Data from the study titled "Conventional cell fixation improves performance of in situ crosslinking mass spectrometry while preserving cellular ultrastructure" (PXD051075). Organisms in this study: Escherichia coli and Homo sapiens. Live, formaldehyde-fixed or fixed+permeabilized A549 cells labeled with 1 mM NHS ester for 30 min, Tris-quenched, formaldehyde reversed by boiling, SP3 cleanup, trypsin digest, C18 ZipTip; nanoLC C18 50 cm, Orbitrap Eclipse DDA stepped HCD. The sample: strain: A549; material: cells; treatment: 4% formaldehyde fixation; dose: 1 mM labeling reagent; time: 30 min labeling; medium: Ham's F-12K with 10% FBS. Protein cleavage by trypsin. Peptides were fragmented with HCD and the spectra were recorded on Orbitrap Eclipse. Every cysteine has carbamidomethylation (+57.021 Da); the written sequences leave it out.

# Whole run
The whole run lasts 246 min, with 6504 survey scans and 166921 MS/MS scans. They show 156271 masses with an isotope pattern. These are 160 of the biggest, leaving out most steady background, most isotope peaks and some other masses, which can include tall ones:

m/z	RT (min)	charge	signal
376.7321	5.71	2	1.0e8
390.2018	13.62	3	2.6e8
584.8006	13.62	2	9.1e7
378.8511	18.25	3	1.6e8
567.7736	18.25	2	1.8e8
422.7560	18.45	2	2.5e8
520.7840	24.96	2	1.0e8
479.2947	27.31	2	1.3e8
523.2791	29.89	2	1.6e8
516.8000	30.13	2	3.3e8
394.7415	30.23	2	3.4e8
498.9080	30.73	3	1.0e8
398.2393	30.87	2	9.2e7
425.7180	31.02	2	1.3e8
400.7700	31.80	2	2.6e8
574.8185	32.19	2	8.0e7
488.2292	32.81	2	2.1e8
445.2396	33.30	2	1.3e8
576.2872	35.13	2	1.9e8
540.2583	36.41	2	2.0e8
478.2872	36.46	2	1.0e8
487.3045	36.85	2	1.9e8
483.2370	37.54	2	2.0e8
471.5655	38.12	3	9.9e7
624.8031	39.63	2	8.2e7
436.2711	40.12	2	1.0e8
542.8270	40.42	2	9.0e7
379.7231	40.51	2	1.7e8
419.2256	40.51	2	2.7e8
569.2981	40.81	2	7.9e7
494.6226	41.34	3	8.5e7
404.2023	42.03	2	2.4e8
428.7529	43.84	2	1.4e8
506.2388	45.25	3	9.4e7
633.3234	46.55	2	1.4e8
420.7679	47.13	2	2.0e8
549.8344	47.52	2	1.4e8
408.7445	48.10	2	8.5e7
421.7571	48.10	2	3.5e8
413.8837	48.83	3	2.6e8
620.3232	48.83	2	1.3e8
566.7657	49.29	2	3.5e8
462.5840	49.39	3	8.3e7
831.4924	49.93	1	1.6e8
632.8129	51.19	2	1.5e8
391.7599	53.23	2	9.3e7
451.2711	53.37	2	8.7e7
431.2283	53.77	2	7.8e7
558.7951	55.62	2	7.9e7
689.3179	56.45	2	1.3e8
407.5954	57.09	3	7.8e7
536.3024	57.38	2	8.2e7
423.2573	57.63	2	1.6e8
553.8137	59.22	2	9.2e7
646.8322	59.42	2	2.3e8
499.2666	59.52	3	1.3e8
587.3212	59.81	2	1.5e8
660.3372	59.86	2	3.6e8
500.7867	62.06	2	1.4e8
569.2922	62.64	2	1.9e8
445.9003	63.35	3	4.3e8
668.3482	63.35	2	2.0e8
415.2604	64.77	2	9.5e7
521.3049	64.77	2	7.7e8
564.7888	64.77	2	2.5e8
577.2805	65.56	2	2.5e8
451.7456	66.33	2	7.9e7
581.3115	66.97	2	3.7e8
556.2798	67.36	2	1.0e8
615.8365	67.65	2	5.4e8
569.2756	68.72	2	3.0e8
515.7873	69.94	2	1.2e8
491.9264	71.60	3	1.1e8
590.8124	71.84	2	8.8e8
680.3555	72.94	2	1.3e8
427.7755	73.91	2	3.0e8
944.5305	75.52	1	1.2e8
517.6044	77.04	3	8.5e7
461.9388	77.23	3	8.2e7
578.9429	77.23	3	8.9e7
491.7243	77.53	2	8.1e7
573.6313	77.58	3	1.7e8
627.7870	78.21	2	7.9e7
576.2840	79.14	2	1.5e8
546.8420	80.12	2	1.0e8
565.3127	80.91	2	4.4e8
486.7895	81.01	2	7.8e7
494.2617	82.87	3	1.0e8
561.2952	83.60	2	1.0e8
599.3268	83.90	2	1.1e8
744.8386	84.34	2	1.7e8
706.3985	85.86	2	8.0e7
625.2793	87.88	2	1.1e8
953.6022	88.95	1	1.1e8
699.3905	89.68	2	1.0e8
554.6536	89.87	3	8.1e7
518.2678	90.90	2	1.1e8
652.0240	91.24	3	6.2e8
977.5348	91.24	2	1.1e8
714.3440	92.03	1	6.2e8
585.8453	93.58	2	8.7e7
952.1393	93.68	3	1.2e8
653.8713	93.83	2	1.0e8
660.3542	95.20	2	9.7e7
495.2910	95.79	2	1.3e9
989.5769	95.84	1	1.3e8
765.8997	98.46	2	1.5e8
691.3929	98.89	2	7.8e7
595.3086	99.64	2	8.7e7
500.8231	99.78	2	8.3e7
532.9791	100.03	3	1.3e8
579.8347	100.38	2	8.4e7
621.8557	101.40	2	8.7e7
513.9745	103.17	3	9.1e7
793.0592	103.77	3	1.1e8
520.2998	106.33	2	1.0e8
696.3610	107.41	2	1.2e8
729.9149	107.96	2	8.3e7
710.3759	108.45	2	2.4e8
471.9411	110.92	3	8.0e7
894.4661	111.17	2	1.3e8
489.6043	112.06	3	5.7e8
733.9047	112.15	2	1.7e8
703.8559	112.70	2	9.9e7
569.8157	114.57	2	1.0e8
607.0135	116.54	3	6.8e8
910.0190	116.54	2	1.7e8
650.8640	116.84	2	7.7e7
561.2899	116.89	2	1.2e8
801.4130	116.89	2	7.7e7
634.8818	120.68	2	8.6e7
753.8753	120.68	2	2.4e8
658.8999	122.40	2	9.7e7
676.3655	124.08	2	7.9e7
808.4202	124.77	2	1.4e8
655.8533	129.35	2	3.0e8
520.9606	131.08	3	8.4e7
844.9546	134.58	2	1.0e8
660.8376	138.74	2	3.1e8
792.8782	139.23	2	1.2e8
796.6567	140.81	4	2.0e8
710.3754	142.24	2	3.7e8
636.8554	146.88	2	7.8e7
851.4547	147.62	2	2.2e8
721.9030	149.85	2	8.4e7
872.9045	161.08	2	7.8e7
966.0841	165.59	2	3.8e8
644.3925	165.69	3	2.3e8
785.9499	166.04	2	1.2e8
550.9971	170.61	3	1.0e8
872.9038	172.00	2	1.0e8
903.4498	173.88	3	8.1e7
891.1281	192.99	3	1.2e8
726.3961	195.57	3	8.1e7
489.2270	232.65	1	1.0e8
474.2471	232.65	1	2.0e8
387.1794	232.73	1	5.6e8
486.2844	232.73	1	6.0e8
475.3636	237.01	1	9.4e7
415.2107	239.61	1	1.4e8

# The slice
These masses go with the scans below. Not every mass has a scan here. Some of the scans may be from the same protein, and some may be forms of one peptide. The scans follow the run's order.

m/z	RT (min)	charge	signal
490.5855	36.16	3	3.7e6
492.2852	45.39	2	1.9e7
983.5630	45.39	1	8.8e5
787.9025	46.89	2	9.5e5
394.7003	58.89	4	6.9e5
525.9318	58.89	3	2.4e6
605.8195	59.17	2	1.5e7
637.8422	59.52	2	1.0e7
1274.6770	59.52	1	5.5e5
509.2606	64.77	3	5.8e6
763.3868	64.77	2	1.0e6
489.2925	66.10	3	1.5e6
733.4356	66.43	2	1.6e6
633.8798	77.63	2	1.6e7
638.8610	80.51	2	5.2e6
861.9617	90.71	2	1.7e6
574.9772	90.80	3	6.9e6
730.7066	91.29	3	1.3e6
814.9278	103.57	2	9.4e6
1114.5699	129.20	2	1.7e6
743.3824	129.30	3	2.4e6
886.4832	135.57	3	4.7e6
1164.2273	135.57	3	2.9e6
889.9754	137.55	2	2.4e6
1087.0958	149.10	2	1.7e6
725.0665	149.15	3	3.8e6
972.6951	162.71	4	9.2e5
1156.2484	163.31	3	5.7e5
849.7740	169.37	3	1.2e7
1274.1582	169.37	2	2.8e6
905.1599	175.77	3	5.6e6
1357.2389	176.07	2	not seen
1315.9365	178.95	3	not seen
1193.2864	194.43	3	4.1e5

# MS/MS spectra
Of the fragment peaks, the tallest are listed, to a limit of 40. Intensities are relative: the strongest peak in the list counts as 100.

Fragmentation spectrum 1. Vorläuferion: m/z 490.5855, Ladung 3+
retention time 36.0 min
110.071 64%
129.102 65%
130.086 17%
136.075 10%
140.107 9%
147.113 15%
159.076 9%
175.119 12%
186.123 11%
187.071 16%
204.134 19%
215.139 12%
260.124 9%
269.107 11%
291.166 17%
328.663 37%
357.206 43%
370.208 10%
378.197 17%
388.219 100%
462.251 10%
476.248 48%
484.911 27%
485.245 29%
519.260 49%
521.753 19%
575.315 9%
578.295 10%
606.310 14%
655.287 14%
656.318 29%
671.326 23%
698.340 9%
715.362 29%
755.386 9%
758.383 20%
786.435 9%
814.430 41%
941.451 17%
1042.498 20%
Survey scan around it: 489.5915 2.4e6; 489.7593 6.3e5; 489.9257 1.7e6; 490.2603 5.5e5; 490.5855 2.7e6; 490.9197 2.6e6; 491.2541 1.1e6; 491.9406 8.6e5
Peptide: KGEITGEVHMPSGK [99%]
Interpreted peaks:
| m/z | ion |
|---|---|
| 110.071 | Imm-H |
| 129.102 | y1-H2O |
| 130.086 | y1-NH3 |
| 147.113 | y1 |
| 159.076 | int. TG |
| 186.123 | b2 |
| 187.071 | int. GE |
| 204.134 | y2 |
| 215.139 | int. IT |
| 269.107 | int. HM |
| 291.166 | y3 |
| 328.663 | y6++ |
| 370.208 | y4-H2O |
| 378.197 | y7++ |
| 388.219 | y4 |
| 476.248 | b9++ |
| 484.911 | parent-NH3+++ |
| 485.245 | parent-NH3+++ iso1 |
| 519.260 | y5 |
| 521.753 | y10++ |
| 578.295 | y11++ |
| 656.318 | y6 |
| 671.326 | y13++ |
| 698.340 | b7-NH3 |
| 715.362 | b7 |
| 755.386 | y7 |
| 786.435 | a8 |
| 814.430 | b8 |
| 941.451 | y9 |
| 1042.498 | y10 |

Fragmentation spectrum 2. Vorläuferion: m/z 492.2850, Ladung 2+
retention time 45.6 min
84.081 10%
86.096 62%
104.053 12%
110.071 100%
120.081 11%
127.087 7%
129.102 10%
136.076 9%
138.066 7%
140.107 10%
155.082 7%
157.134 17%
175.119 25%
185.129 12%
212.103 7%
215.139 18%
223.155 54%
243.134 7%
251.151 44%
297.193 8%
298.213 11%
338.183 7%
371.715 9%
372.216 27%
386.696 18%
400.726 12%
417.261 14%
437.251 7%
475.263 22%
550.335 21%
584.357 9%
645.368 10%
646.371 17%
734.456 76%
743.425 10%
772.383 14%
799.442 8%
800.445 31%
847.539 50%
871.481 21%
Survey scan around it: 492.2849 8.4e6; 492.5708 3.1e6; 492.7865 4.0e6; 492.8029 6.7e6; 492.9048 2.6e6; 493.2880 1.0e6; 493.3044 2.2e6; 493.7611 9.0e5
Peptide: IAGPGLGSGVR [99%]
Interpreted peaks:
| m/z | ion |
|---|---|
| 86.096 | Imm-L/I |
| 157.134 | a2 |
| 175.119 | y1 |
| 185.129 | b2 |
| 371.715 | y8++ |
| 475.263 | y5 |
| 645.368 | y7 |
| 799.442 | y9 |

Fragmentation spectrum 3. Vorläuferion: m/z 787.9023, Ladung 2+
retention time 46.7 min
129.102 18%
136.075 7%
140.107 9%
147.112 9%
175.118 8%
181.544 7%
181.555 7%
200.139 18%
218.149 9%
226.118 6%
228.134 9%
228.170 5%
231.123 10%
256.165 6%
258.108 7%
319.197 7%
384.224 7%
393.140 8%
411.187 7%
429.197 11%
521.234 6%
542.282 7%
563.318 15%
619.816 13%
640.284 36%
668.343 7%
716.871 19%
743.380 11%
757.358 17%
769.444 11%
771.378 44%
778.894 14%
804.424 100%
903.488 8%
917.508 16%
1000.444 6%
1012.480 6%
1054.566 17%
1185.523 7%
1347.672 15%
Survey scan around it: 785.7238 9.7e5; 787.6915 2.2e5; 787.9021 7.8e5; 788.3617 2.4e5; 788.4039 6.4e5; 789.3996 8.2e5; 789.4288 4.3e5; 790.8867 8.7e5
Peptide: YNDKHIPGSPFTAK [99%]
Interpreted peaks:
| m/z | ion |
|---|---|
| 129.102 | y1-H2O |
| 136.075 | Imm-Y |
| 147.112 | y1 |
| 200.139 | y2-H2O |
| 218.149 | y2 |
| 319.197 | y3 |
| 393.140 | b3 |
| 521.234 | b4 |
| 563.318 | y5 |
| 640.284 | b5-H2O |
| 743.380 | a6 |
| 771.378 | b6 |
| 778.894 | parent-H2O++ |
| 804.424 | y8 |
| 917.508 | y9 |
| 1012.480 | b9 |
| 1054.566 | y10 |

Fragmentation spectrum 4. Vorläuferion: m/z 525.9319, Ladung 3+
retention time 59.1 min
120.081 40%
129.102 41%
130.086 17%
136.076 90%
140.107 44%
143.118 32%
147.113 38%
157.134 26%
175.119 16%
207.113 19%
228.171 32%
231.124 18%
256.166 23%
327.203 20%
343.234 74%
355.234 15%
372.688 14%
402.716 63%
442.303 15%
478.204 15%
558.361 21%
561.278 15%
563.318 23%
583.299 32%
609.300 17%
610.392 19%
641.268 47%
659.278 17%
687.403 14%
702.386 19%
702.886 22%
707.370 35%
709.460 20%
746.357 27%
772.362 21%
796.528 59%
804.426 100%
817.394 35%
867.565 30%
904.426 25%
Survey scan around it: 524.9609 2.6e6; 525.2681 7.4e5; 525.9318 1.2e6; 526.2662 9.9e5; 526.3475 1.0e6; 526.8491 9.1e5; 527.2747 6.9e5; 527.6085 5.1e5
Compared with scan 3, this peptide measures about 0.98 Da heavier. Shared peaks include that scan's y1, y5 and y8. Moved by the same mass: that scan's b6 to 772.362.
Peptide: YN[+0.9840]DKHIPGSPFTAK [85%]
Interpreted peaks:
| m/z | ion |
|---|---|
| 120.081 | Imm-F |
| 129.102 | y1-H2O |
| 130.086 | y1-NH3 |
| 136.076 | Imm-Y |
| 147.113 | y1 |
| 402.716 | y8++ |
| 563.318 | y5 |
| 641.268 | b5-H2O |
| 659.278 | b5 |
| 707.370 | y7 |
| 772.362 | b6 |
| 804.426 | y8 |

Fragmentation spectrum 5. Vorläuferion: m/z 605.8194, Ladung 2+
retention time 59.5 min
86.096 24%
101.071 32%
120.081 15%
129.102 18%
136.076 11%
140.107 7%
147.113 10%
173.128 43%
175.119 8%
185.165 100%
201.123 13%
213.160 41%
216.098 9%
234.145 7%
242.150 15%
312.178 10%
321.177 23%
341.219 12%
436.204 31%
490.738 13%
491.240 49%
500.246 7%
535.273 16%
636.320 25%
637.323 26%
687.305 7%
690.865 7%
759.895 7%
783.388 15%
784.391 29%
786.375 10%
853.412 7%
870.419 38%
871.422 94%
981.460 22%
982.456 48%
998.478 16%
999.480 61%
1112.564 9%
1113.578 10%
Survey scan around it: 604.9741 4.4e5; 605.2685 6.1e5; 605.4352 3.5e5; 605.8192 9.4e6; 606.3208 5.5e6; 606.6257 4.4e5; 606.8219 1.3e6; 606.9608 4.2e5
Peptide: VLQSFTVDSSK [99%]
Interpreted peaks:
| m/z | ion |
|---|---|
| 86.096 | Imm-L/I |
| 101.071 | Imm-Q |
| 120.081 | Imm-F |
| 129.102 | y1-H2O |
| 147.113 | y1 |
| 173.128 | int. TV-CO |
| 185.165 | a2 |
| 201.123 | int. TV |
| 213.160 | b2 |
| 216.098 | int. QS |
| 234.145 | y2 |
| 242.150 | int. LQ |
| 321.177 | y3 |
| 341.219 | b3 |
| 436.204 | y4 |
| 490.738 | y9-H2O++ |
| 535.273 | y5 |
| 636.320 | y6 |
| 783.388 | y7 |
| 870.419 | y8 |
| 981.460 | y9-NH3 |
| 998.478 | y9 |

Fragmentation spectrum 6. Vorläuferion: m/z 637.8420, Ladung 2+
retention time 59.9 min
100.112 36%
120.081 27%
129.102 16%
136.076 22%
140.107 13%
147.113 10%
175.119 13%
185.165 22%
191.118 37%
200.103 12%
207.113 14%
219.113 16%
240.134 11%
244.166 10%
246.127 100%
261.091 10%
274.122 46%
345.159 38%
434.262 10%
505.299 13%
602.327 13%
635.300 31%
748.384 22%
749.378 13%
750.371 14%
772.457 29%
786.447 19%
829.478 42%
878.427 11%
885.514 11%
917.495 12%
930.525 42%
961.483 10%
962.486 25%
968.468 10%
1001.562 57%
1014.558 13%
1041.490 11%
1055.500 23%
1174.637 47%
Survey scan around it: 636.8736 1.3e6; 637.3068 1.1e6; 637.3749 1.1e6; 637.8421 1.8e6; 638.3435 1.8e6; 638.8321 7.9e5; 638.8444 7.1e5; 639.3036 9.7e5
Peptide: CLATGPGIASTVK [99%]
Interpreted peaks:
| m/z | ion |
|---|---|
| 129.102 | y1-H2O |
| 147.113 | y1 |
| 246.127 | a2 |
| 274.122 | b2 |
| 345.159 | b3 |
| 434.262 | y4 |
| 505.299 | y5 |
| 772.457 | y8 |
| 829.478 | y9 |
| 930.525 | y10 |
| 1001.562 | y11 |

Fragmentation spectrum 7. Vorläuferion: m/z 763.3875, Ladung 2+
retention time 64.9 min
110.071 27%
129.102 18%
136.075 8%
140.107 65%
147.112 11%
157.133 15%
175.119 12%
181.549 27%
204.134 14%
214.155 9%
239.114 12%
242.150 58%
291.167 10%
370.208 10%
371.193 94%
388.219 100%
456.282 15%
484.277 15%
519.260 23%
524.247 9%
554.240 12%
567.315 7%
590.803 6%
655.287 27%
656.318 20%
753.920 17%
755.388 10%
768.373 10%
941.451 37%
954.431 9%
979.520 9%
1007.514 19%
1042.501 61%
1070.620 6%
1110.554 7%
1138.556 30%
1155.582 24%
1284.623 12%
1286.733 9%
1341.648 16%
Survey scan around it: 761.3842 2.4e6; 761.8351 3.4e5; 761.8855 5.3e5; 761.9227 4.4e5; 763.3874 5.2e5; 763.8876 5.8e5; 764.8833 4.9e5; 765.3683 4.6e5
Against scan 1, this peptide measures about 56.03 Da heavier. Shared peaks include scan 1's y2, y3, y4, y5, y6, y7, y9 and y10. Shifted by that mass: scan 1's b2 to 242.150.
Peptide: K[+56.0262]GEITGEVHMPSGK [85%]
Interpreted peaks:
| m/z | ion |
|---|---|
| 110.071 | Imm-H |
| 129.102 | y1-H2O |
| 147.112 | y1 |
| 157.133 | a1 |
| 204.134 | y2 |
| 214.155 | a2 |
| 242.150 | b2 |
| 291.167 | y3 |
| 370.208 | y4-H2O |
| 371.193 | b3 |
| 388.219 | y4 |
| 456.282 | a4 |
| 484.277 | b4 |
| 519.260 | y5 |
| 567.315 | b5-H2O |
| 656.318 | y6 |
| 755.388 | y7 |
| 941.451 | y9 |
| 979.520 | a9 |
| 1007.514 | b9 |
| 1042.501 | y10 |
| 1110.554 | a10 |
| 1138.556 | b10 |
| 1155.582 | y11 |
| 1284.623 | y12 |
| 1341.648 | y13 |

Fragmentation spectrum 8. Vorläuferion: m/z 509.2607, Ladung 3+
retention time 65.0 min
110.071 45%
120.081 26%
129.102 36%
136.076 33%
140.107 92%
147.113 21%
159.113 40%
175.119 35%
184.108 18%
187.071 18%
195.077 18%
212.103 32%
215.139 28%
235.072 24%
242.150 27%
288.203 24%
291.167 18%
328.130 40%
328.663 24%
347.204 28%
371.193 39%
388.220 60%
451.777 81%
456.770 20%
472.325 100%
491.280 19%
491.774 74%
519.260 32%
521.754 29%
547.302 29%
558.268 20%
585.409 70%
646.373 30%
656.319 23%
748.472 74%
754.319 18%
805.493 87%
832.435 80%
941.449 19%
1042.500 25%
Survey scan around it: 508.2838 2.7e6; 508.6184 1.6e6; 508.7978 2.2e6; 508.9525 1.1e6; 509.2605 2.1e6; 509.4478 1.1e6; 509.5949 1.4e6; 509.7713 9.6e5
Same neutral mass as scan 7, in a different charge state and at about the same time. Recurring here: scan 7's b3, y1, y3, y4, y5, y6, y9 and y10.
Peptide: K[+56.0262]GEITGEVHMPSGK [90%]
Interpreted peaks:
| m/z | ion |
|---|---|
| 110.071 | Imm-H |
| 129.102 | y1-H2O |
| 147.113 | y1 |
| 242.150 | b2 |
| 291.167 | y3 |
| 328.663 | y6++ |
| 371.193 | b3 |
| 388.220 | y4 |
| 519.260 | y5 |
| 521.754 | y10++ |
| 656.319 | y6 |
| 941.449 | y9 |
| 1042.500 | y10 |

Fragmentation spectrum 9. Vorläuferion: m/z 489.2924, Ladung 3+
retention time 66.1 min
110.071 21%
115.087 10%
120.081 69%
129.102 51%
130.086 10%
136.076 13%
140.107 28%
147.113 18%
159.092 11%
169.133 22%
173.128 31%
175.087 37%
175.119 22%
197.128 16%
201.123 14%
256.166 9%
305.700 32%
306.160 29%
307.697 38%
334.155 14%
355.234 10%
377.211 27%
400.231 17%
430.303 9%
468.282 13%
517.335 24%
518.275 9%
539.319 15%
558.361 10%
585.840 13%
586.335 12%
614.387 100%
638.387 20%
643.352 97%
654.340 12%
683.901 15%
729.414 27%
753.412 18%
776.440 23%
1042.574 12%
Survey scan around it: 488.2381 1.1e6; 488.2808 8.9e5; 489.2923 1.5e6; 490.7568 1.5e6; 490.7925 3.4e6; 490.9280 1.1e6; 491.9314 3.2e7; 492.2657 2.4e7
Peptide: VPVKDVVDPSK[+56.0262]VK [90%]
Interpreted peaks:
| m/z | ion |
|---|---|
| 129.102 | y1-H2O |
| 130.086 | y1-NH3 |
| 147.113 | y1 |
| 169.133 | a2 |
| 197.128 | b2 |
| 307.697 | y5++ |
| 430.303 | y3 |
| 468.282 | int. PSK[+56.0262]V |
| 517.335 | y4 |
| 539.319 | b5 |
| 585.840 | y10++ |
| 614.387 | y5 |
| 638.387 | b6 |
| 683.901 | y12++ |
| 729.414 | y6 |
| 1042.574 | y9 |

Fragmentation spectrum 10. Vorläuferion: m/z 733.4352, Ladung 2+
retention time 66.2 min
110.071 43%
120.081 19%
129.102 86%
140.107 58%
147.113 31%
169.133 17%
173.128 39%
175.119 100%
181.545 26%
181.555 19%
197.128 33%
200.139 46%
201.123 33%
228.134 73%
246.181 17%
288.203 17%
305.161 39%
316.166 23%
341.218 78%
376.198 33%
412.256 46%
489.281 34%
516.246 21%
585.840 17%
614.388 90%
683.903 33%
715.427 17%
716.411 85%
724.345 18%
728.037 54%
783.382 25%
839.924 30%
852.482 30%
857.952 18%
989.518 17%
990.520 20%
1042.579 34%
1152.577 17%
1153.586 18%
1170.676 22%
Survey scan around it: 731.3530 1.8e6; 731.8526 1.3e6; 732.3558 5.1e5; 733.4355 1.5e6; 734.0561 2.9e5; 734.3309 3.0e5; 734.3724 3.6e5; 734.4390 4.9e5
The same neutral mass as scan 9, in a different charge state and at about the same time. Shared peaks include that scan's b2, y1, y5, y9, y10++ and y12++.
Peptide: VPVKDVVDPSK[+56.0262]VK [85%]
Interpreted peaks:
| m/z | ion |
|---|---|
| 129.102 | y1-H2O |
| 147.113 | y1 |
| 169.133 | a2 |
| 197.128 | b2 |
| 246.181 | y2 |
| 585.840 | y10++ |
| 614.388 | y5 |
| 683.903 | y12++ |
| 852.482 | b8 |
| 1042.579 | y9 |
| 1170.676 | y10 |

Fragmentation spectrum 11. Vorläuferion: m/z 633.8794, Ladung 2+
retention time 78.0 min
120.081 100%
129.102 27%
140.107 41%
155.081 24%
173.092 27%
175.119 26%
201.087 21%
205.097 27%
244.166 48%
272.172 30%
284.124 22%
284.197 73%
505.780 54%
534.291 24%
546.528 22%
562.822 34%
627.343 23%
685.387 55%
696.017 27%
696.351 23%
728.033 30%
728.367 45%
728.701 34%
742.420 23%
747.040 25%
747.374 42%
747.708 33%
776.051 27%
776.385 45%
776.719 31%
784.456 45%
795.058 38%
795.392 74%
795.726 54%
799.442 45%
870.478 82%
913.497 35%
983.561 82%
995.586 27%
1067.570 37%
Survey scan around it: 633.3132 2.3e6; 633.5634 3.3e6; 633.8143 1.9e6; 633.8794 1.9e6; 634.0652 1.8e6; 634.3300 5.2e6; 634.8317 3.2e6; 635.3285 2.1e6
Peptide: VK[+56.0262]IAGPGLGSGVR [40%]
Interpreted peaks:
| m/z | ion |
|---|---|
| 175.119 | y1 |
| 284.197 | b2 |
| 742.420 | y8 |
| 799.442 | y9 |
| 870.478 | y10 |
| 983.561 | y11 |

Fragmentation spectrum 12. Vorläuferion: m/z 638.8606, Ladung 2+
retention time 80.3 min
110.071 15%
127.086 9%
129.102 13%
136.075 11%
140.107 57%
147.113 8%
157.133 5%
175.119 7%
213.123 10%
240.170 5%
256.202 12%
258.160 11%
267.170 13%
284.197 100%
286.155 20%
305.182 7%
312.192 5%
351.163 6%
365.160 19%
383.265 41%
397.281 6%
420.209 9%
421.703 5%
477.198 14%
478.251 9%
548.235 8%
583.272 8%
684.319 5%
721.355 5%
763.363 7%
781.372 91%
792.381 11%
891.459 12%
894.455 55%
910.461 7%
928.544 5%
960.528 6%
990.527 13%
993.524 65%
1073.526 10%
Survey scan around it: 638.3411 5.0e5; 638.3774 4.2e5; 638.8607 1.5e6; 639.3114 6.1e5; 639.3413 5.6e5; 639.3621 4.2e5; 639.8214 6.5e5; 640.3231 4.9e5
Peptide: VK[+56.0262]VLPTYDASK [90%]
Interpreted peaks:
| m/z | ion |
|---|---|
| 129.102 | y1-H2O |
| 136.075 | Imm-Y |
| 147.113 | y1 |
| 256.202 | a2 |
| 267.170 | b2-NH3 |
| 284.197 | b2 |
| 305.182 | y3 |
| 312.192 | int. LPT |
| 383.265 | b3 |
| 397.281 | int. K[+56.0262]VL |
| 420.209 | y4 |
| 477.198 | int. PTYD |
| 548.235 | int. PTYDA |
| 583.272 | y5 |
| 684.319 | y6 |
| 763.363 | y7-H2O |
| 781.372 | y7 |
| 894.455 | y8 |
| 993.524 | y9 |

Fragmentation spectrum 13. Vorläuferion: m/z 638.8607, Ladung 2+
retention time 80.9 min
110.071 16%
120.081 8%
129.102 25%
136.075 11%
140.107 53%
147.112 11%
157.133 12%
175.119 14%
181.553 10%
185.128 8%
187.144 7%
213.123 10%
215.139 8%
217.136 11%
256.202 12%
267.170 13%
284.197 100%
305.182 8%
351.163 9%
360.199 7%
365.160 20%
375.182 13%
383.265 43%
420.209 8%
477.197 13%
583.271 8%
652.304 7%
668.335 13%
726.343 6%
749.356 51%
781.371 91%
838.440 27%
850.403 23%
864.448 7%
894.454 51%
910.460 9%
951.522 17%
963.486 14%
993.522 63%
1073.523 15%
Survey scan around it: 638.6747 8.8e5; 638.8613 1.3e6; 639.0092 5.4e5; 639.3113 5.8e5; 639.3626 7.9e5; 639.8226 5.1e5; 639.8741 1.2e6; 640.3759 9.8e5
The same precursor as scan 12. The peaks in common include that scan's b3, y1, y3, y4, y5, y7, y8 and y9.
Peptide: VK[+56.0262]VLPTYDASK [90%]
Interpreted peaks:
| m/z | ion |
|---|---|
| 129.102 | y1-H2O |
| 136.075 | Imm-Y |
| 147.112 | y1 |
| 256.202 | a2 |
| 267.170 | b2-NH3 |
| 284.197 | b2 |
| 305.182 | y3 |
| 383.265 | b3 |
| 420.209 | y4 |
| 477.197 | int. PTYD |
| 583.271 | y5 |
| 781.371 | y7 |
| 894.454 | y8 |
| 993.522 | y9 |

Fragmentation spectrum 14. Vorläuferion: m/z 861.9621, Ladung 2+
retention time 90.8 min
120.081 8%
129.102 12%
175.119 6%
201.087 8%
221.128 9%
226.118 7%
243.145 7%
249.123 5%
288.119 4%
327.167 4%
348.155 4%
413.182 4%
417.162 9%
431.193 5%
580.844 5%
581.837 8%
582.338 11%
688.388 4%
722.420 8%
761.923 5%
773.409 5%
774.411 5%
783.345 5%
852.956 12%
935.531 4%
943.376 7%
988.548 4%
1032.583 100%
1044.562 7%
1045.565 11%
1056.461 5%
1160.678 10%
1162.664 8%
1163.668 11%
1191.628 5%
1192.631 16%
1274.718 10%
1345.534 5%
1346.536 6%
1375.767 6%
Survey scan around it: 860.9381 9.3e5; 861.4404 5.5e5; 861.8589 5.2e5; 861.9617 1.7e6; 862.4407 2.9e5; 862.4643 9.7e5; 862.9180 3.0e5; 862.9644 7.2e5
Peptide: EAFTNKPNVFTVVTR [99%]
Interpreted peaks:
| m/z | ion |
|---|---|
| 120.081 | Imm-F |
| 175.119 | y1 |
| 201.087 | b2 |
| 221.128 | int. FT-CO |
| 243.145 | int. NK |
| 249.123 | int. FT |
| 348.155 | b3 |
| 431.193 | b4-H2O |
| 580.844 | y10++ |
| 688.388 | y12++ |
| 722.420 | y6 |
| 761.923 | y13++ |
| 852.956 | parent-H2O++ |
| 935.531 | y8 |
| 1032.583 | y9 |
| 1160.678 | y10 |
| 1274.718 | y11 |
| 1375.767 | y12 |
Apparently also in the isolation window: TGEEIFGTIGMRPNAK, 2+, precursor 860.94. Ions: b3 288.119, b4 417.162, y7 773.409, y10 1044.562, y11 1191.628

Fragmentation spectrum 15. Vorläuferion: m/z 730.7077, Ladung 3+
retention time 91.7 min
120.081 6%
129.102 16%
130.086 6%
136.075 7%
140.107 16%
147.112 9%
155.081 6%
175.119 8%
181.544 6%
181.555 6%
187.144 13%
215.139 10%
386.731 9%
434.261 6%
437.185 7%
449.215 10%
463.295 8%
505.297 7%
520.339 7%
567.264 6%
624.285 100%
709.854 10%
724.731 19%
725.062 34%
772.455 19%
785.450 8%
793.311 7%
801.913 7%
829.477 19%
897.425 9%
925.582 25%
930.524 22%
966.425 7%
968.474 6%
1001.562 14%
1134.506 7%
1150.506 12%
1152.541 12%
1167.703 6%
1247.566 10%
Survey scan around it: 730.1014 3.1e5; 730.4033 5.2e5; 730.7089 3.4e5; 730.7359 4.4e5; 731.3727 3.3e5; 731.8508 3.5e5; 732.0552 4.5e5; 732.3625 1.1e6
Peptide: ATQTGDASK[+56.0262]CLATGPGIASTVK [35%]
Interpreted peaks:
| m/z | ion |
|---|---|
| 129.102 | y1-H2O |
| 130.086 | y1-NH3 |
| 147.112 | y1 |
| 155.081 | b2-H2O |
| 386.731 | y8++ |
| 434.261 | y4 |
| 505.297 | y5 |
| 772.455 | y8 |
| 829.477 | y9 |
| 930.524 | y10 |
| 1001.562 | y11 |

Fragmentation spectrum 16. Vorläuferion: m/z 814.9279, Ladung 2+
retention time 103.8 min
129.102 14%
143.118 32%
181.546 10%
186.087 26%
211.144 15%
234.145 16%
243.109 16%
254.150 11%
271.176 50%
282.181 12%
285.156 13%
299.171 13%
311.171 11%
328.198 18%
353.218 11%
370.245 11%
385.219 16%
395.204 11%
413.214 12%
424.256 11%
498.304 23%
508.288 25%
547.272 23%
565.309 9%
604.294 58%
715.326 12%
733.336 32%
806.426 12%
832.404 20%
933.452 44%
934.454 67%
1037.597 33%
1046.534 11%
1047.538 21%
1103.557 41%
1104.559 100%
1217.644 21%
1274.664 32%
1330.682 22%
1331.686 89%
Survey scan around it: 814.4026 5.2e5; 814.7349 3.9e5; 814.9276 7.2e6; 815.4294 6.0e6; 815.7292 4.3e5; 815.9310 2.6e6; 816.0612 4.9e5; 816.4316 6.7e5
Peptide: GAGIGGLGITVEGPSESK [99%]
Interpreted peaks:
| m/z | ion |
|---|---|
| 129.102 | y1-H2O |
| 186.087 | b3 |
| 234.145 | y2 |
| 271.176 | a4 |
| 285.156 | int. GIGG |
| 299.171 | b4 |
| 385.219 | a6 |
| 395.204 | b6-H2O |
| 413.214 | b6 |
| 508.288 | b7-H2O |
| 547.272 | y5 |
| 565.309 | b8-H2O |
| 604.294 | y6 |
| 715.326 | y7-H2O |
| 733.336 | y7 |
| 832.404 | y8 |
| 933.452 | y9 |
| 1046.534 | y10 |
| 1103.557 | y11 |
| 1330.682 | y14 |

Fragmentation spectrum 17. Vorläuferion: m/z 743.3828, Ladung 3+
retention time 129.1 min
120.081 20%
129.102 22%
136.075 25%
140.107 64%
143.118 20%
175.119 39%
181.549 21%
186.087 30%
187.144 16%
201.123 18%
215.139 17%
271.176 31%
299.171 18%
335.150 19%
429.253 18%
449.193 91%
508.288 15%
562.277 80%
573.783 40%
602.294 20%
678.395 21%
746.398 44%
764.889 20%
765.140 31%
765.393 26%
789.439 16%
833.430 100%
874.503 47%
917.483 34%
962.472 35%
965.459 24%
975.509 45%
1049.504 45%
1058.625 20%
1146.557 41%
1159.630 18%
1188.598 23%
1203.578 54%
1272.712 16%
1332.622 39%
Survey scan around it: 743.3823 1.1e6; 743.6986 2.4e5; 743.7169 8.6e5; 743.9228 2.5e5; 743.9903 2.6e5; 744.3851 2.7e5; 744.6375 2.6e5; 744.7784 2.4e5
Against scan 16, this peptide measures about 599.29 Da heavier. The peaks in common include scan 16's b3 and b4. Moved by the same mass: scan 16's y2 to 833.430 (y6 here), y5 to 1146.557 (y9 here), y6 to 1203.578 (y10 here), y7 to 1332.622 (y11 here).
Peptide: GAGIGGLGITVEGPSESK[+56.0262]INCR [90%]
Interpreted peaks:
| m/z | ion |
|---|---|
| 175.119 | y1 |
| 186.087 | b3 |
| 187.144 | int. IT-CO |
| 201.123 | int. TV |
| 215.139 | int. IT |
| 271.176 | a4 |
| 299.171 | b4 |
| 335.150 | y2 |
| 449.193 | y3 |
| 508.288 | b7-H2O |
| 562.277 | y4 |
| 573.783 | y9++ |
| 602.294 | y10++ |
| 678.395 | b9-H2O |
| 746.398 | y5 |
| 833.430 | y6 |
| 962.472 | y7 |
| 1049.504 | y8 |
| 1146.557 | y9 |
| 1203.578 | y10 |
| 1332.622 | y11 |

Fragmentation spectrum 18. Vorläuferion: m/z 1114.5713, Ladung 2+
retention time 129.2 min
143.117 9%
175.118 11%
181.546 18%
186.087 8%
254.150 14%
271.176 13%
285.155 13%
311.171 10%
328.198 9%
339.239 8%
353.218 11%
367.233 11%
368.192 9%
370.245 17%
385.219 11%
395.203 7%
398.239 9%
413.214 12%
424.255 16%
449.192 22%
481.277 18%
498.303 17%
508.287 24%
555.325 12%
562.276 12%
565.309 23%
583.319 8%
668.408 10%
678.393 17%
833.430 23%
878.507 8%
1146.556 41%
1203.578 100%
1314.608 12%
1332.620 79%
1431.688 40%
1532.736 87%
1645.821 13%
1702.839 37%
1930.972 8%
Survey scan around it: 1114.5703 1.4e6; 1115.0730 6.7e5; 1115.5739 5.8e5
Same neutral mass as scan 17, at another charge and at about the same time. Recurring here: scan 17's b3, y1, y3, y4, y6, y9, y10 and y11.
Peptide: GAGIGGLGITVEGPSESK[+56.0262]INCR [90%]
Interpreted peaks:
| m/z | ion |
|---|---|
| 175.118 | y1 |
| 186.087 | b3 |
| 285.155 | int. GIGG |
| 385.219 | a6 |
| 395.203 | b6-H2O |
| 413.214 | b6 |
| 449.192 | y3 |
| 508.287 | b7-H2O |
| 555.325 | a8 |
| 562.276 | y4 |
| 565.309 | b8-H2O |
| 583.319 | b8 |
| 678.393 | b9-H2O |
| 833.430 | y6 |
| 878.507 | b11-H2O |
| 1146.556 | y9 |
| 1203.578 | y10 |
| 1314.608 | y11-H2O |
| 1332.620 | y11 |
| 1431.688 | y12 |
| 1532.736 | y13 |
| 1645.821 | y14 |
| 1702.839 | y15 |

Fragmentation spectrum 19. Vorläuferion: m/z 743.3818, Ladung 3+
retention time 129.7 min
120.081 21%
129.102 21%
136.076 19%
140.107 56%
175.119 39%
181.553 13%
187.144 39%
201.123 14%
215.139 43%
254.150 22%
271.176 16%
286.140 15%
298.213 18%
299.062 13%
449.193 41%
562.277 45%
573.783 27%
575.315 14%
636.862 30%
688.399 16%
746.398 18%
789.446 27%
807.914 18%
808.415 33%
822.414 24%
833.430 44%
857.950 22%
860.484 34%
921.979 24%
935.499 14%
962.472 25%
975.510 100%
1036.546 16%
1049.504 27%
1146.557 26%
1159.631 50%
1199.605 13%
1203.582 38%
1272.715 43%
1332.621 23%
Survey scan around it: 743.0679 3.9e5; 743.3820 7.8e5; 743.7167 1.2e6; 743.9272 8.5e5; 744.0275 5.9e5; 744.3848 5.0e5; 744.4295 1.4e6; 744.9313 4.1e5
Peptide: GAGIGGLGITVEGPSESK[+56.0262]INCR [40%]
Interpreted peaks:
| m/z | ion |
|---|---|
| 175.119 | y1 |
| 286.140 | int. VEG |
| 449.193 | y3 |
| 562.277 | y4 |
| 573.783 | y9++ |
| 746.398 | y5 |
| 833.430 | y6 |
| 962.472 | y7 |
| 1049.504 | y8 |
| 1146.557 | y9 |
| 1203.582 | y10 |
| 1332.621 | y11 |

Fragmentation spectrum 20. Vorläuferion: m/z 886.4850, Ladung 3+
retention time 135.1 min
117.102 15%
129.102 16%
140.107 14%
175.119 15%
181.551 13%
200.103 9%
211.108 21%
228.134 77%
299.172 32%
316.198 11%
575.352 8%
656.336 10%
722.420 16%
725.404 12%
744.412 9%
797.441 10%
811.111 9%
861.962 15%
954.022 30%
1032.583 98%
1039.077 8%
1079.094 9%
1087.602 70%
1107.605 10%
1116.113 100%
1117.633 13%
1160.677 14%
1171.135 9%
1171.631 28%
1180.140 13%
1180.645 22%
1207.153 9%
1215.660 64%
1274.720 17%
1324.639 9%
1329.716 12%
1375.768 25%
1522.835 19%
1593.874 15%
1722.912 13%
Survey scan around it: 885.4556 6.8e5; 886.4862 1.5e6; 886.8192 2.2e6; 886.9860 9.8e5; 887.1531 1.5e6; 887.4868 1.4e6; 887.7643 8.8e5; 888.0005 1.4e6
Compared with scan 14, the neutral mass is about 934.52 Da heavier. The peaks in common include scan 14's y1, y6, y9, y10, y11 and y12.
Peptide: VQAQGPGLK[+56.0262]EAFTNKPNVFTVVTR [90%]
Interpreted peaks:
| m/z | ion |
|---|---|
| 175.119 | y1 |
| 200.103 | int. QA |
| 211.108 | b2-NH3 |
| 228.134 | b2 |
| 299.172 | b3 |
| 575.352 | y5 |
| 722.420 | y6 |
| 797.441 | y14++ |
| 861.962 | b16++ |
| 954.022 | y16++ |
| 1032.583 | y9 |
| 1039.077 | y18++ |
| 1079.094 | y19-NH3++ |
| 1087.602 | y19++ |
| 1107.605 | y20-NH3++ |
| 1116.113 | y20++ |
| 1160.677 | y10 |
| 1171.135 | y21-H2O++ |
| 1171.631 | y21-NH3++ |
| 1180.140 | y21++ |
| 1180.645 | y21++ iso1 |
| 1207.153 | y22-NH3++ |
| 1215.660 | y22++ |
| 1274.720 | y11 |
| 1375.768 | y12 |
| 1522.835 | y13 |
| 1593.874 | y14 |
| 1722.912 | b16 |

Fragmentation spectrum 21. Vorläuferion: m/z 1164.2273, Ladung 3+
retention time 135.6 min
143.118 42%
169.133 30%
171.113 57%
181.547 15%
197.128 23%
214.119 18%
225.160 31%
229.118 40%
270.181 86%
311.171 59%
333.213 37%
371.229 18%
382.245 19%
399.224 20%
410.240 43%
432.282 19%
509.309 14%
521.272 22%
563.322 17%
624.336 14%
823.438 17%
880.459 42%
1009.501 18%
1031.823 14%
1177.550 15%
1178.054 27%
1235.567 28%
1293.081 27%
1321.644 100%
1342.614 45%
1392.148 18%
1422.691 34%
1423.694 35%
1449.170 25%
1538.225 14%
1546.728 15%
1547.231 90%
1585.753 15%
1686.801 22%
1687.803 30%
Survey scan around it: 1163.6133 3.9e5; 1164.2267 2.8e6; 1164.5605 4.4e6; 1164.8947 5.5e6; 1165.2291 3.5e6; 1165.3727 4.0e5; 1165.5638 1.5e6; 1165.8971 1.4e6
Peptide: GLVEPVNVVDN[+0.9840]GDGTHTVTYTPSQEGPYMVSVK [65%] or GLVEPVN[+0.9840]VVDNGDGTHTVTYTPSQEGPYMVSVK [15%]
Positional isomers that this scan does not fully resolve.
Interpreted peaks for the leading candidate:
| m/z | ion |
|---|---|
| 143.118 | a2 |
| 169.133 | int. PV-CO |
| 171.113 | b2 |
| 197.128 | int. PV |
| 214.119 | int. VN |
| 229.118 | int. VE |
| 270.181 | b3 |
| 311.171 | int. PVN |
| 333.213 | y3 |
| 371.229 | a4 |
| 399.224 | b4 |
| 410.240 | int. PVNV |
| 432.282 | y4 |
| 509.309 | int. PVNVV |
| 563.322 | y5 |
| 624.336 | int. PVNVVD |
| 823.438 | y7 |
| 880.459 | y8 |
| 1009.501 | y9 |
| 1177.550 | b23++ |
| 1178.054 | b23++ iso1 |
| 1321.644 | y12 |
| 1422.691 | y13 |
| 1423.694 | y13 iso1 |
| 1538.225 | y29-NH3++ |
| 1546.728 | y29++ |
| 1585.753 | y14 |
| 1686.801 | y15 |
| 1687.803 | b17-H2O |

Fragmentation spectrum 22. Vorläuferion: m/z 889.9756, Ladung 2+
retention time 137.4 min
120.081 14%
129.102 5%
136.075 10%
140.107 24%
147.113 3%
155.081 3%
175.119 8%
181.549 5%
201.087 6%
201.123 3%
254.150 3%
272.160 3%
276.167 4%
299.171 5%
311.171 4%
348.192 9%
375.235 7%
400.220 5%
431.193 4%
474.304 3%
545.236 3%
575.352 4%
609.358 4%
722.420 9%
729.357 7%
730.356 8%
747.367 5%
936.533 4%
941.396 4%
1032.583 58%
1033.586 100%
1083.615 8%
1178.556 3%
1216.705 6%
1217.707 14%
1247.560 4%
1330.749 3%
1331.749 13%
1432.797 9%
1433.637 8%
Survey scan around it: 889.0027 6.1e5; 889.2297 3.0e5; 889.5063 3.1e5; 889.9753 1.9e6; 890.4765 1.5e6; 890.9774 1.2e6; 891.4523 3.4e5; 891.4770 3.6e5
Relative to scan 14, the neutral mass is about 56.03 Da heavier. Shared peaks include scan 14's b2, y1, y6 and y9. Moved by the same mass: scan 14's y10 to 1216.705, y11 to 1330.749.
Peptide: EAFTNK[+56.0262]PNVFTVVTR [90%]
Interpreted peaks:
| m/z | ion |
|---|---|
| 120.081 | Imm-F |
| 175.119 | y1 |
| 201.087 | b2 |
| 276.167 | y2 |
| 311.171 | int. PNV |
| 348.192 | int. VFT |
| 375.235 | y3 |
| 400.220 | int. TNK[+56.0262] |
| 431.193 | b4-H2O |
| 474.304 | y4 |
| 545.236 | b5-H2O |
| 575.352 | y5 |
| 722.420 | y6 |
| 729.357 | b6-H2O |
| 747.367 | b6 |
| 1032.583 | y9 |
| 1216.705 | y10 |
| 1330.749 | y11 |

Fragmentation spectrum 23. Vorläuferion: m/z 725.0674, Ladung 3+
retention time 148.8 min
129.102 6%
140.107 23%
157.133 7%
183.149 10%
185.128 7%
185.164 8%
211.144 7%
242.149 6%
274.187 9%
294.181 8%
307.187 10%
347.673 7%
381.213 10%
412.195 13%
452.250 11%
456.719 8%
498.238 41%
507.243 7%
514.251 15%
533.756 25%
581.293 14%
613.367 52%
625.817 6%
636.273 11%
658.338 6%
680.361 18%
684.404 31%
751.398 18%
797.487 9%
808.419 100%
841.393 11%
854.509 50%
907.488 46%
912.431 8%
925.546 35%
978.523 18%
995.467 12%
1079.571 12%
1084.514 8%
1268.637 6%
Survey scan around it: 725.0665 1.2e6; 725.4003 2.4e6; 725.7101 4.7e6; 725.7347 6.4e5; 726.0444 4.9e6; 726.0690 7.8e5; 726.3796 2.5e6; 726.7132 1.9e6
Peptide: VLQSFTVDSSK[+56.0262]AGLAPLEVR [40%]
Interpreted peaks:
| m/z | ion |
|---|---|
| 185.164 | a2 |
| 242.149 | int. AGL |
| 274.187 | y2 |
| 307.187 | y5++ |
| 613.367 | y5 |
| 684.404 | y6 |
| 797.487 | y7 |
| 854.509 | y8 |
| 925.546 | y9 |

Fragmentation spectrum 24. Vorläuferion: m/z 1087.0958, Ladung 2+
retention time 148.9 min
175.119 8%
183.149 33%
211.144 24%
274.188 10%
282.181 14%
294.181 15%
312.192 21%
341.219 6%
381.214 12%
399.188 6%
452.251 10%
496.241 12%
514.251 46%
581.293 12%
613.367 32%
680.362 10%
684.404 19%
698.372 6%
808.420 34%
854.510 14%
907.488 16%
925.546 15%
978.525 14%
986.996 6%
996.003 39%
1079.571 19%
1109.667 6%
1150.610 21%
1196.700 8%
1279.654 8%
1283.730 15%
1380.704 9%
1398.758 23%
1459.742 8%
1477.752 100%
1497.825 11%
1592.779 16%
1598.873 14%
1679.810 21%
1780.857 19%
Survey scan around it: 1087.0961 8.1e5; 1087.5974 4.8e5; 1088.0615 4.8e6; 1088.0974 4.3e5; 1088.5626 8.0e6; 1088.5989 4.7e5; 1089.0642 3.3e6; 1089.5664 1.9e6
Against scan 5, the neutral mass is about 962.55 Da heavier. Recurring here: that scan's b3. Moved by the same mass: that scan's y1 to 1109.667 (y10 here), y2 to 1196.700 (y11 here), y3 to 1283.730 (y12 here), y4 to 1398.758 (y13 here), y5 to 1497.825 (y14 here).
Peptide: VLQSFTVDSSK[+56.0262]AGLAPLEVR [90%]
Interpreted peaks:
| m/z | ion |
|---|---|
| 175.119 | y1 |
| 274.188 | y2 |
| 282.181 | int. LAP |
| 341.219 | b3 |
| 613.367 | y5 |
| 684.404 | y6 |
| 854.510 | y8 |
| 925.546 | y9 |
| 1109.667 | y10 |
| 1196.700 | y11 |
| 1283.730 | y12 |
| 1398.758 | y13 |
| 1497.825 | y14 |
| 1598.873 | y15 |

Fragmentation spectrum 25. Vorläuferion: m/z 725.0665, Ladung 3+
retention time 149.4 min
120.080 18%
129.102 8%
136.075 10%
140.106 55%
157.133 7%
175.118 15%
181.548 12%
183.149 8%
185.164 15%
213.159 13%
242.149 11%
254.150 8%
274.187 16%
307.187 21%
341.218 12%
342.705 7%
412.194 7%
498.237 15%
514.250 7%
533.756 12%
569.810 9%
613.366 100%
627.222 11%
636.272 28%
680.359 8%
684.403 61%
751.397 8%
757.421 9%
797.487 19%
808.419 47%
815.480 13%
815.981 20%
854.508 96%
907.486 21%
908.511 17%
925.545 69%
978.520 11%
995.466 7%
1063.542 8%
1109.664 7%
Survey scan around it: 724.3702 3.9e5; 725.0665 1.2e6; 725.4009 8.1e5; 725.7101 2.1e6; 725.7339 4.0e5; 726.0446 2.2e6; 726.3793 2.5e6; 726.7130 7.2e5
The same neutral mass as scan 24, in a different charge state. Shared peaks include that scan's b3, y1, y2, y5, y6, y8, y9 and y10.
Peptide: VLQSFTVDSSK[+56.0262]AGLAPLEVR [90%]
Interpreted peaks:
| m/z | ion |
|---|---|
| 120.080 | Imm-F |
| 175.118 | y1 |
| 185.164 | a2 |
| 213.159 | b2 |
| 242.149 | int. LQ |
| 274.187 | y2 |
| 307.187 | y5++ |
| 341.218 | b3 |
| 342.705 | y6++ |
| 613.366 | y5 |
| 684.403 | y6 |
| 757.421 | b7-H2O |
| 797.487 | y7 |
| 854.508 | y8 |
| 908.511 | y9-NH3 |
| 925.545 | y9 |
| 1109.664 | y10 |

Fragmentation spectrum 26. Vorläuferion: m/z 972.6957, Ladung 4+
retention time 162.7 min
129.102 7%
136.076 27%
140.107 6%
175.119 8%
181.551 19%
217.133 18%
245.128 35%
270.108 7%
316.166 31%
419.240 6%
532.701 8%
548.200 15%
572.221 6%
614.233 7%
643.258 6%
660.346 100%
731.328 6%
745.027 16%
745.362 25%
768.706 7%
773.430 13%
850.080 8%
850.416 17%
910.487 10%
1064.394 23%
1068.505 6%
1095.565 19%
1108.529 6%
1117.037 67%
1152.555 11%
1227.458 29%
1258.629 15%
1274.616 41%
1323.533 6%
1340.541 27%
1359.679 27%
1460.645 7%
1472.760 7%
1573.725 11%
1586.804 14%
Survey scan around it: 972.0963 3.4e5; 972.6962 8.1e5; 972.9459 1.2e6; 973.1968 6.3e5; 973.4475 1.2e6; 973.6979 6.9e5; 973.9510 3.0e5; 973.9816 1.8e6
Peptide: DNKDGSCSAEYIPFAPGDYDVNITYGGAHIPGSPFR [90%]
Interpreted peaks:
| m/z | ion |
|---|---|
| 136.076 | Imm-Y |
| 175.119 | y1 |
| 245.128 | y4-NH3++ |
| 270.108 | int. PGD |
| 316.166 | int. PFA |
| 419.240 | y3 |
| 532.701 | b10++ |
| 548.200 | int. PGDYD |
| 614.233 | b11++ |
| 660.346 | y6 |
| 745.027 | y21+++ |
| 745.362 | y21+++ iso1 |
| 768.706 | y22+++ |
| 773.430 | y7 |
| 850.080 | y24+++ |
| 850.416 | y24+++ iso1 |
| 910.487 | y8 |
| 1064.394 | b10 |
| 1068.505 | y20++ |
| 1095.565 | y11 |
| 1108.529 | y21-NH3++ |
| 1117.037 | y21++ |
| 1152.555 | y22++ |
| 1227.458 | b11 |
| 1258.629 | y12 |
| 1274.616 | y24++ |
| 1340.541 | b12 |
| 1359.679 | y13 |
| 1472.760 | y14 |
| 1586.804 | y15 |

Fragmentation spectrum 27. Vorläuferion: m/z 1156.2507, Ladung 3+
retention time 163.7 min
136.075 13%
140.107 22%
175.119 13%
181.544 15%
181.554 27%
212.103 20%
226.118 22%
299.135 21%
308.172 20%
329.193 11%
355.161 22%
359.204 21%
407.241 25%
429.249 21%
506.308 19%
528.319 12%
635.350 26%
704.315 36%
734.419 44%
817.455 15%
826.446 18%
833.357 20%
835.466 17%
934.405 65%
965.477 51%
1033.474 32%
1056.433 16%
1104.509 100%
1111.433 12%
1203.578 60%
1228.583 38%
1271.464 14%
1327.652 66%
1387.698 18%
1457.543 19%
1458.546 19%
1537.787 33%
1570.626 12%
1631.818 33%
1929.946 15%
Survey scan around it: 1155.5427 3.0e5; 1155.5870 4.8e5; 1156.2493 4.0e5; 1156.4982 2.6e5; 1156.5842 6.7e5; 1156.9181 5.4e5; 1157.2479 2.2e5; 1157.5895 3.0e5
Peptide: GLHVVEVTYDDVPIPNSPFK[+56.0262]VAVTEGCQPSR [90%]
Interpreted peaks:
| m/z | ion |
|---|---|
| 136.075 | Imm-Y |
| 175.119 | y1 |
| 212.103 | int. PN |
| 226.118 | int. QP |
| 299.135 | int. PNS |
| 308.172 | b3 |
| 359.204 | y3 |
| 407.241 | b4 |
| 429.249 | int. PFK[+56.0262] |
| 506.308 | b5 |
| 528.319 | int. PFK[+56.0262]V |
| 635.350 | b6 |
| 704.315 | y6 |
| 734.419 | b7 |
| 817.455 | b8-H2O |
| 833.357 | y7 |
| 835.466 | b8 |
| 934.405 | y8 |
| 965.477 | y17++ |
| 1033.474 | y9 |
| 1104.509 | y10 |
| 1203.578 | y11 |
| 1228.583 | b11 |
| 1327.652 | b12 |
| 1387.698 | y12 |
| 1537.787 | b14 |
| 1631.818 | y14 |
| 1929.946 | y17 |

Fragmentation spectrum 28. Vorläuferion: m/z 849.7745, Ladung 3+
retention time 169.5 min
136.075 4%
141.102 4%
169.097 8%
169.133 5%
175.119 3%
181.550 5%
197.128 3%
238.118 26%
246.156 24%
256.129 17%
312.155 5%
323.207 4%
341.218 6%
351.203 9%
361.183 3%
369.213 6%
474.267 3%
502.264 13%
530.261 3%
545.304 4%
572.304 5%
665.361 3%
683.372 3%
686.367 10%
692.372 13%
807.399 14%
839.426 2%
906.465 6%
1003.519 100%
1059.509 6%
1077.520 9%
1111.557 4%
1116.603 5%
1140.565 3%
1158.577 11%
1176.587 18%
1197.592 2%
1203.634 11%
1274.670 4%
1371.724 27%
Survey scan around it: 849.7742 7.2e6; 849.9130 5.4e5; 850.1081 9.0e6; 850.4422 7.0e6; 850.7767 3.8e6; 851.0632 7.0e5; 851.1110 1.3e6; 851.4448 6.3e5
Peptide: VTASGPGLSSYGVPASLPVDFAIDAR [99%]
Interpreted peaks:
| m/z | ion |
|---|---|
| 136.075 | Imm-Y |
| 141.102 | int. PA-CO |
| 169.097 | int. PA |
| 169.133 | int. VP-CO |
| 175.119 | y1 |
| 197.128 | int. VP |
| 238.118 | int. PAS-H2O |
| 246.156 | y2 |
| 256.129 | int. PAS |
| 312.155 | int. PVD |
| 361.183 | y3 |
| 369.213 | int. PASL |
| 474.267 | y4 |
| 502.264 | y9++ |
| 530.261 | int. PVDFA |
| 545.304 | y5 |
| 665.361 | b8-H2O |
| 683.372 | b8 |
| 686.367 | y13++ |
| 692.372 | y6 |
| 807.399 | y7 |
| 839.426 | b10-H2O |
| 906.465 | y8 |
| 1003.519 | y9 |
| 1059.509 | b12-H2O |
| 1077.520 | b12 |
| 1116.603 | y10 |
| 1158.577 | b13-H2O |
| 1176.587 | b13 |
| 1203.634 | y11 |
| 1274.670 | y12 |
| 1371.724 | y13 |

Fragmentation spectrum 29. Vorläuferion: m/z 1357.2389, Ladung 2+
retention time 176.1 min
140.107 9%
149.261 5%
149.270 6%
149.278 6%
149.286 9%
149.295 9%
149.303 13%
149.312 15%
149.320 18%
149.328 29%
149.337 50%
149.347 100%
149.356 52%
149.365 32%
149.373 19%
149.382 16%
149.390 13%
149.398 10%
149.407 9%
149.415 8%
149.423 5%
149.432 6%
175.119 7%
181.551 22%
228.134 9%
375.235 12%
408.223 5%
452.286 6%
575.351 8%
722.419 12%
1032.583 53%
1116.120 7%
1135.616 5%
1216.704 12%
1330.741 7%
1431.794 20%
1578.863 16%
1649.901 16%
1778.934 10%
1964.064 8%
Relative to scan 20, the neutral mass is about 56.03 Da heavier. Shared peaks include scan 20's b2, y1, y5, y6 and y9. Shifted by that mass: scan 20's b16 to 1778.934, y10 to 1216.704, y11 to 1330.741, y12 to 1431.794, y13 to 1578.863.
Peptide: VQAQGPGLK[+56.0262]EAFTNK[+56.0262]PNVFTVVTR [80%]
Interpreted peaks:
| m/z | ion |
|---|---|
| 175.119 | y1 |
| 228.134 | b2 |
| 375.235 | y3 |
| 452.286 | int. PGLK[+56.0262] |
| 575.351 | y5 |
| 722.419 | y6 |
| 1032.583 | y9 |
| 1135.616 | b11 |
| 1216.704 | y10 |
| 1330.741 | y11 |
| 1431.794 | y12 |
| 1578.863 | y13 |
| 1649.901 | y14 |
| 1778.934 | b16 |

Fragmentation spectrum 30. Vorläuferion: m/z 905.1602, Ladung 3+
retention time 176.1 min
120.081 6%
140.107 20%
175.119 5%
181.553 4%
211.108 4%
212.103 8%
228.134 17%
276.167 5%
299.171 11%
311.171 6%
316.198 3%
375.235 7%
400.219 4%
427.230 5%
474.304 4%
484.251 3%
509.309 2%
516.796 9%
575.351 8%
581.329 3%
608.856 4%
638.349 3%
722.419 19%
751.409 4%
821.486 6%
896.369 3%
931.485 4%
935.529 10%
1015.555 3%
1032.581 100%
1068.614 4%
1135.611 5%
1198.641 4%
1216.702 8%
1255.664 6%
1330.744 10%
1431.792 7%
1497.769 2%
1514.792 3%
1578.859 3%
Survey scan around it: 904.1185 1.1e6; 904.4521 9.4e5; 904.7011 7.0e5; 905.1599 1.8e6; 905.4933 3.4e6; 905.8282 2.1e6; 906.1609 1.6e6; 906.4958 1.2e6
Relative to scan 20, the neutral mass is about 56.03 Da heavier. The peaks in common include scan 20's b2, b3, y1, y5, y6 and y9. Moved by the same mass: scan 20's y10 to 1216.702, y11 to 1330.744, y12 to 1431.792, y13 to 1578.859.
Peptide: VQAQGPGLK[+56.0262]EAFTNK[+56.0262]PNVFTVVTR [90%]
Interpreted peaks:
| m/z | ion |
|---|---|
| 120.081 | Imm-F |
| 175.119 | y1 |
| 211.108 | b2-NH3 |
| 212.103 | int. PN |
| 228.134 | b2 |
| 276.167 | y2 |
| 299.171 | b3 |
| 311.171 | int. PNV |
| 375.235 | y3 |
| 400.219 | int. TNK[+56.0262] |
| 427.230 | b4 |
| 474.304 | y4 |
| 484.251 | b5 |
| 516.796 | y9++ |
| 575.351 | y5 |
| 581.329 | int. PGLK[+56.0262]E |
| 608.856 | y10++ |
| 722.419 | y6 |
| 751.409 | b8 |
| 821.486 | y7 |
| 935.529 | b9 |
| 1015.555 | y9-NH3 |
| 1032.581 | y9 |
| 1135.611 | b11 |
| 1216.702 | y10 |
| 1330.744 | y11 |
| 1431.792 | y12 |
| 1497.769 | b14 |
| 1578.859 | y13 |

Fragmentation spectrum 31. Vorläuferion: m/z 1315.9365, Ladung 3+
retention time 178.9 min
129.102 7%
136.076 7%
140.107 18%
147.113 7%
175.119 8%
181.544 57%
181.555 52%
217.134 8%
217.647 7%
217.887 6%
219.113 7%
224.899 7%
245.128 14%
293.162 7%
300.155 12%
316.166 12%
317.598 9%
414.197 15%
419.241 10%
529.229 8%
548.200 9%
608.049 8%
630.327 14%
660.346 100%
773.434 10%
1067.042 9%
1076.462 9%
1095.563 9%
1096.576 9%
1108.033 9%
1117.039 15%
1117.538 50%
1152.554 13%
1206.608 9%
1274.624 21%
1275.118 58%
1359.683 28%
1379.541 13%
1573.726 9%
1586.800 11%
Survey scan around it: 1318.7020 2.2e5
Peptide: DNK[+56.0262]DGSCSAEYIPFAPGDYDVNITYGGAHIPGSPFR as its M+2 isotope [40%]
Interpreted peaks:
| m/z | ion |
|---|---|
| 136.076 | Imm-Y |
| 175.119 | y1 |
| 219.113 | int. FA |
| 245.128 | y4-NH3++ |
| 300.155 | int. K[+56.0262]D |
| 316.166 | int. PFA |
| 414.197 | b3 |
| 419.241 | y3 |
| 529.229 | b4 |
| 548.200 | int. PGDYD |
| 660.346 | y6 |
| 773.434 | y7 |
| 1095.563 | y11 |
| 1096.576 | y11 iso1 |
| 1108.033 | y21-H2O++ |
| 1117.039 | y21++ |
| 1117.538 | y21++ iso1 |
| 1152.554 | y22++ |
| 1274.624 | y24++ |
| 1275.118 | y24++ iso1 |
| 1359.683 | y13 |
| 1379.541 | b12-NH3 |
| 1586.800 | y15 |

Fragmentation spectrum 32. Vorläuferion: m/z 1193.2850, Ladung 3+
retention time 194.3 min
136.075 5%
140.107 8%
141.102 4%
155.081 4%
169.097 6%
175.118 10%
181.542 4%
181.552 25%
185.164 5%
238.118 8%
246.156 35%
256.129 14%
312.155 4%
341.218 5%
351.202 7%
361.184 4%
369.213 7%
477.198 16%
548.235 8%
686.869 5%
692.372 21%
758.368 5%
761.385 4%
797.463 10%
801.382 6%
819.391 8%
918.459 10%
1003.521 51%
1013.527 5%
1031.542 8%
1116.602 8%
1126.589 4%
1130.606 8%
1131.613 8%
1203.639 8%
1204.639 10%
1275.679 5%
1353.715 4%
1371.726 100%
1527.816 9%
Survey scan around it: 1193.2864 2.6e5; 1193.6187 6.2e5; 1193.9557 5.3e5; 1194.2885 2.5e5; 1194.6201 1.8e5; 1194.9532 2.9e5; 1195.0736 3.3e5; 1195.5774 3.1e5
Peptide: VLPTYDASK[+56.0262]VTASGPGLSSYGVPASLPVDFAIDAR [35%]
Interpreted peaks:
| m/z | ion |
|---|---|
| 136.075 | Imm-Y |
| 141.102 | int. PA-CO |
| 155.081 | int. GP |
| 169.097 | int. PA |
| 175.118 | y1 |
| 185.164 | a2 |
| 238.118 | int. PAS-H2O |
| 246.156 | y2 |
| 256.129 | int. PAS |
| 312.155 | int. PVD |
| 361.184 | y3 |
| 369.213 | int. PASL |
| 477.198 | int. PTYD |
| 548.235 | int. PTYDA |
| 692.372 | y6 |
| 1003.521 | y9 |
| 1013.527 | b9-H2O |
| 1031.542 | b9 |
| 1116.602 | y10 |
| 1130.606 | b10 |
| 1131.613 | b10 iso1 |
| 1203.639 | y11 |
| 1204.639 | y11 iso1 |
| 1353.715 | y13-H2O |
| 1371.726 | y13 |
| 1527.816 | y15 |

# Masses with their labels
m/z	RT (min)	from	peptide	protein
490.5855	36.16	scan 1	KGEITGEVHMPSGK	FLNB
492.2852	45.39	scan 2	IAGPGLGSGVR	FLNB
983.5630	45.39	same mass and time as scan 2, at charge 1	IAGPGLGSGVR	FLNB
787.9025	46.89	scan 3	YNDKHIPGSPFTAK	FLNB
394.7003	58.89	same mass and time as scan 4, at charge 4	YN[+0.9840]DKHIPGSPFTAK	FLNB
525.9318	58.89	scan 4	YN[+0.9840]DKHIPGSPFTAK	FLNB
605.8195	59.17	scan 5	VLQSFTVDSSK	FLNB
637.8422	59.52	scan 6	CLATGPGIASTVK	FLNB
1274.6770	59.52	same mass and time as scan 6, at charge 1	CLATGPGIASTVK	FLNB
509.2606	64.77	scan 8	K[+56.0262]GEITGEVHMPSGK	FLNB
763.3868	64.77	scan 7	K[+56.0262]GEITGEVHMPSGK	FLNB
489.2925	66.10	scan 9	VPVKDVVDPSK[+56.0262]VK	FLNB
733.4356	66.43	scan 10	VPVKDVVDPSK[+56.0262]VK	FLNB
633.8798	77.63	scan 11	VK[+56.0262]IAGPGLGSGVR (only a guess)	FLNB, if the peptide is right
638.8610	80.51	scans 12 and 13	VK[+56.0262]VLPTYDASK	FLNB
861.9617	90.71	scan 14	EAFTNKPNVFTVVTR	FLNB
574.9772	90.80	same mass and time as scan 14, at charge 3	EAFTNKPNVFTVVTR	FLNB
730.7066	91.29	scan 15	ATQTGDASK[+56.0262]CLATGPGIASTVK (only a guess)	FLNB, if the peptide is right
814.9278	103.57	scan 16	GAGIGGLGITVEGPSESK	FLNB
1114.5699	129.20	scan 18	GAGIGGLGITVEGPSESK[+56.0262]INCR	FLNB
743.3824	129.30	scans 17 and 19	GAGIGGLGITVEGPSESK[+56.0262]INCR	FLNB
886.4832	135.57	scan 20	VQAQGPGLK[+56.0262]EAFTNKPNVFTVVTR	FLNB
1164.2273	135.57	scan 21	GLVEPVNVVDN[+0.9840]GDGTHTVTYTPSQEGPYMVSVK (uncertain)	FLNB, if the peptide is right
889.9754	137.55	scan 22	EAFTNK[+56.0262]PNVFTVVTR	FLNB
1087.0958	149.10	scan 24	VLQSFTVDSSK[+56.0262]AGLAPLEVR	FLNB
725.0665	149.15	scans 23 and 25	VLQSFTVDSSK[+56.0262]AGLAPLEVR	FLNB
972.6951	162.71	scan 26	DNKDGSCSAEYIPFAPGDYDVNITYGGAHIPGSPFR	FLNB
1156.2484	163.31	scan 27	GLHVVEVTYDDVPIPNSPFK[+56.0262]VAVTEGCQPSR	FLNB
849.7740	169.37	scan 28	VTASGPGLSSYGVPASLPVDFAIDAR	FLNB
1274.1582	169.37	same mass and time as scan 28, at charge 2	VTASGPGLSSYGVPASLPVDFAIDAR	FLNB
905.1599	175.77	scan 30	VQAQGPGLK[+56.0262]EAFTNK[+56.0262]PNVFTVVTR	FLNB
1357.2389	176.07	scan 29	VQAQGPGLK[+56.0262]EAFTNK[+56.0262]PNVFTVVTR (uncertain)	FLNB, if the peptide is right
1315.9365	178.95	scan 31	DNK[+56.0262]DGSCSAEYIPFAPGDYDVNITYGGAHIPGSPFR as its M+2 isotope (only a guess)	FLNB, if the peptide is right
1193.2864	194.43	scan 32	VLPTYDASK[+56.0262]VTASGPGLSSYGVPASLPVDFAIDAR (only a guess)	FLNB, if the peptide is right

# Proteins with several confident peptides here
- Scans 1, 2, 3, 4, 5, 6, 7, 8, 9, 10, 12, 13, 14, 16, 17, 18, 20, 22, 24, 25, 26, 27, 28 and 30: 15 peptides of Filamin-B (FLNB, O75369). These scans cover residues 1300-1436, 1439-1458, 1509-1545, 1617-1629, 1757-1770 and 1894-1907 of its 2602 residues. Scans 11, 15, 19, 21, 23, 29, 31 and 32 may belong here too.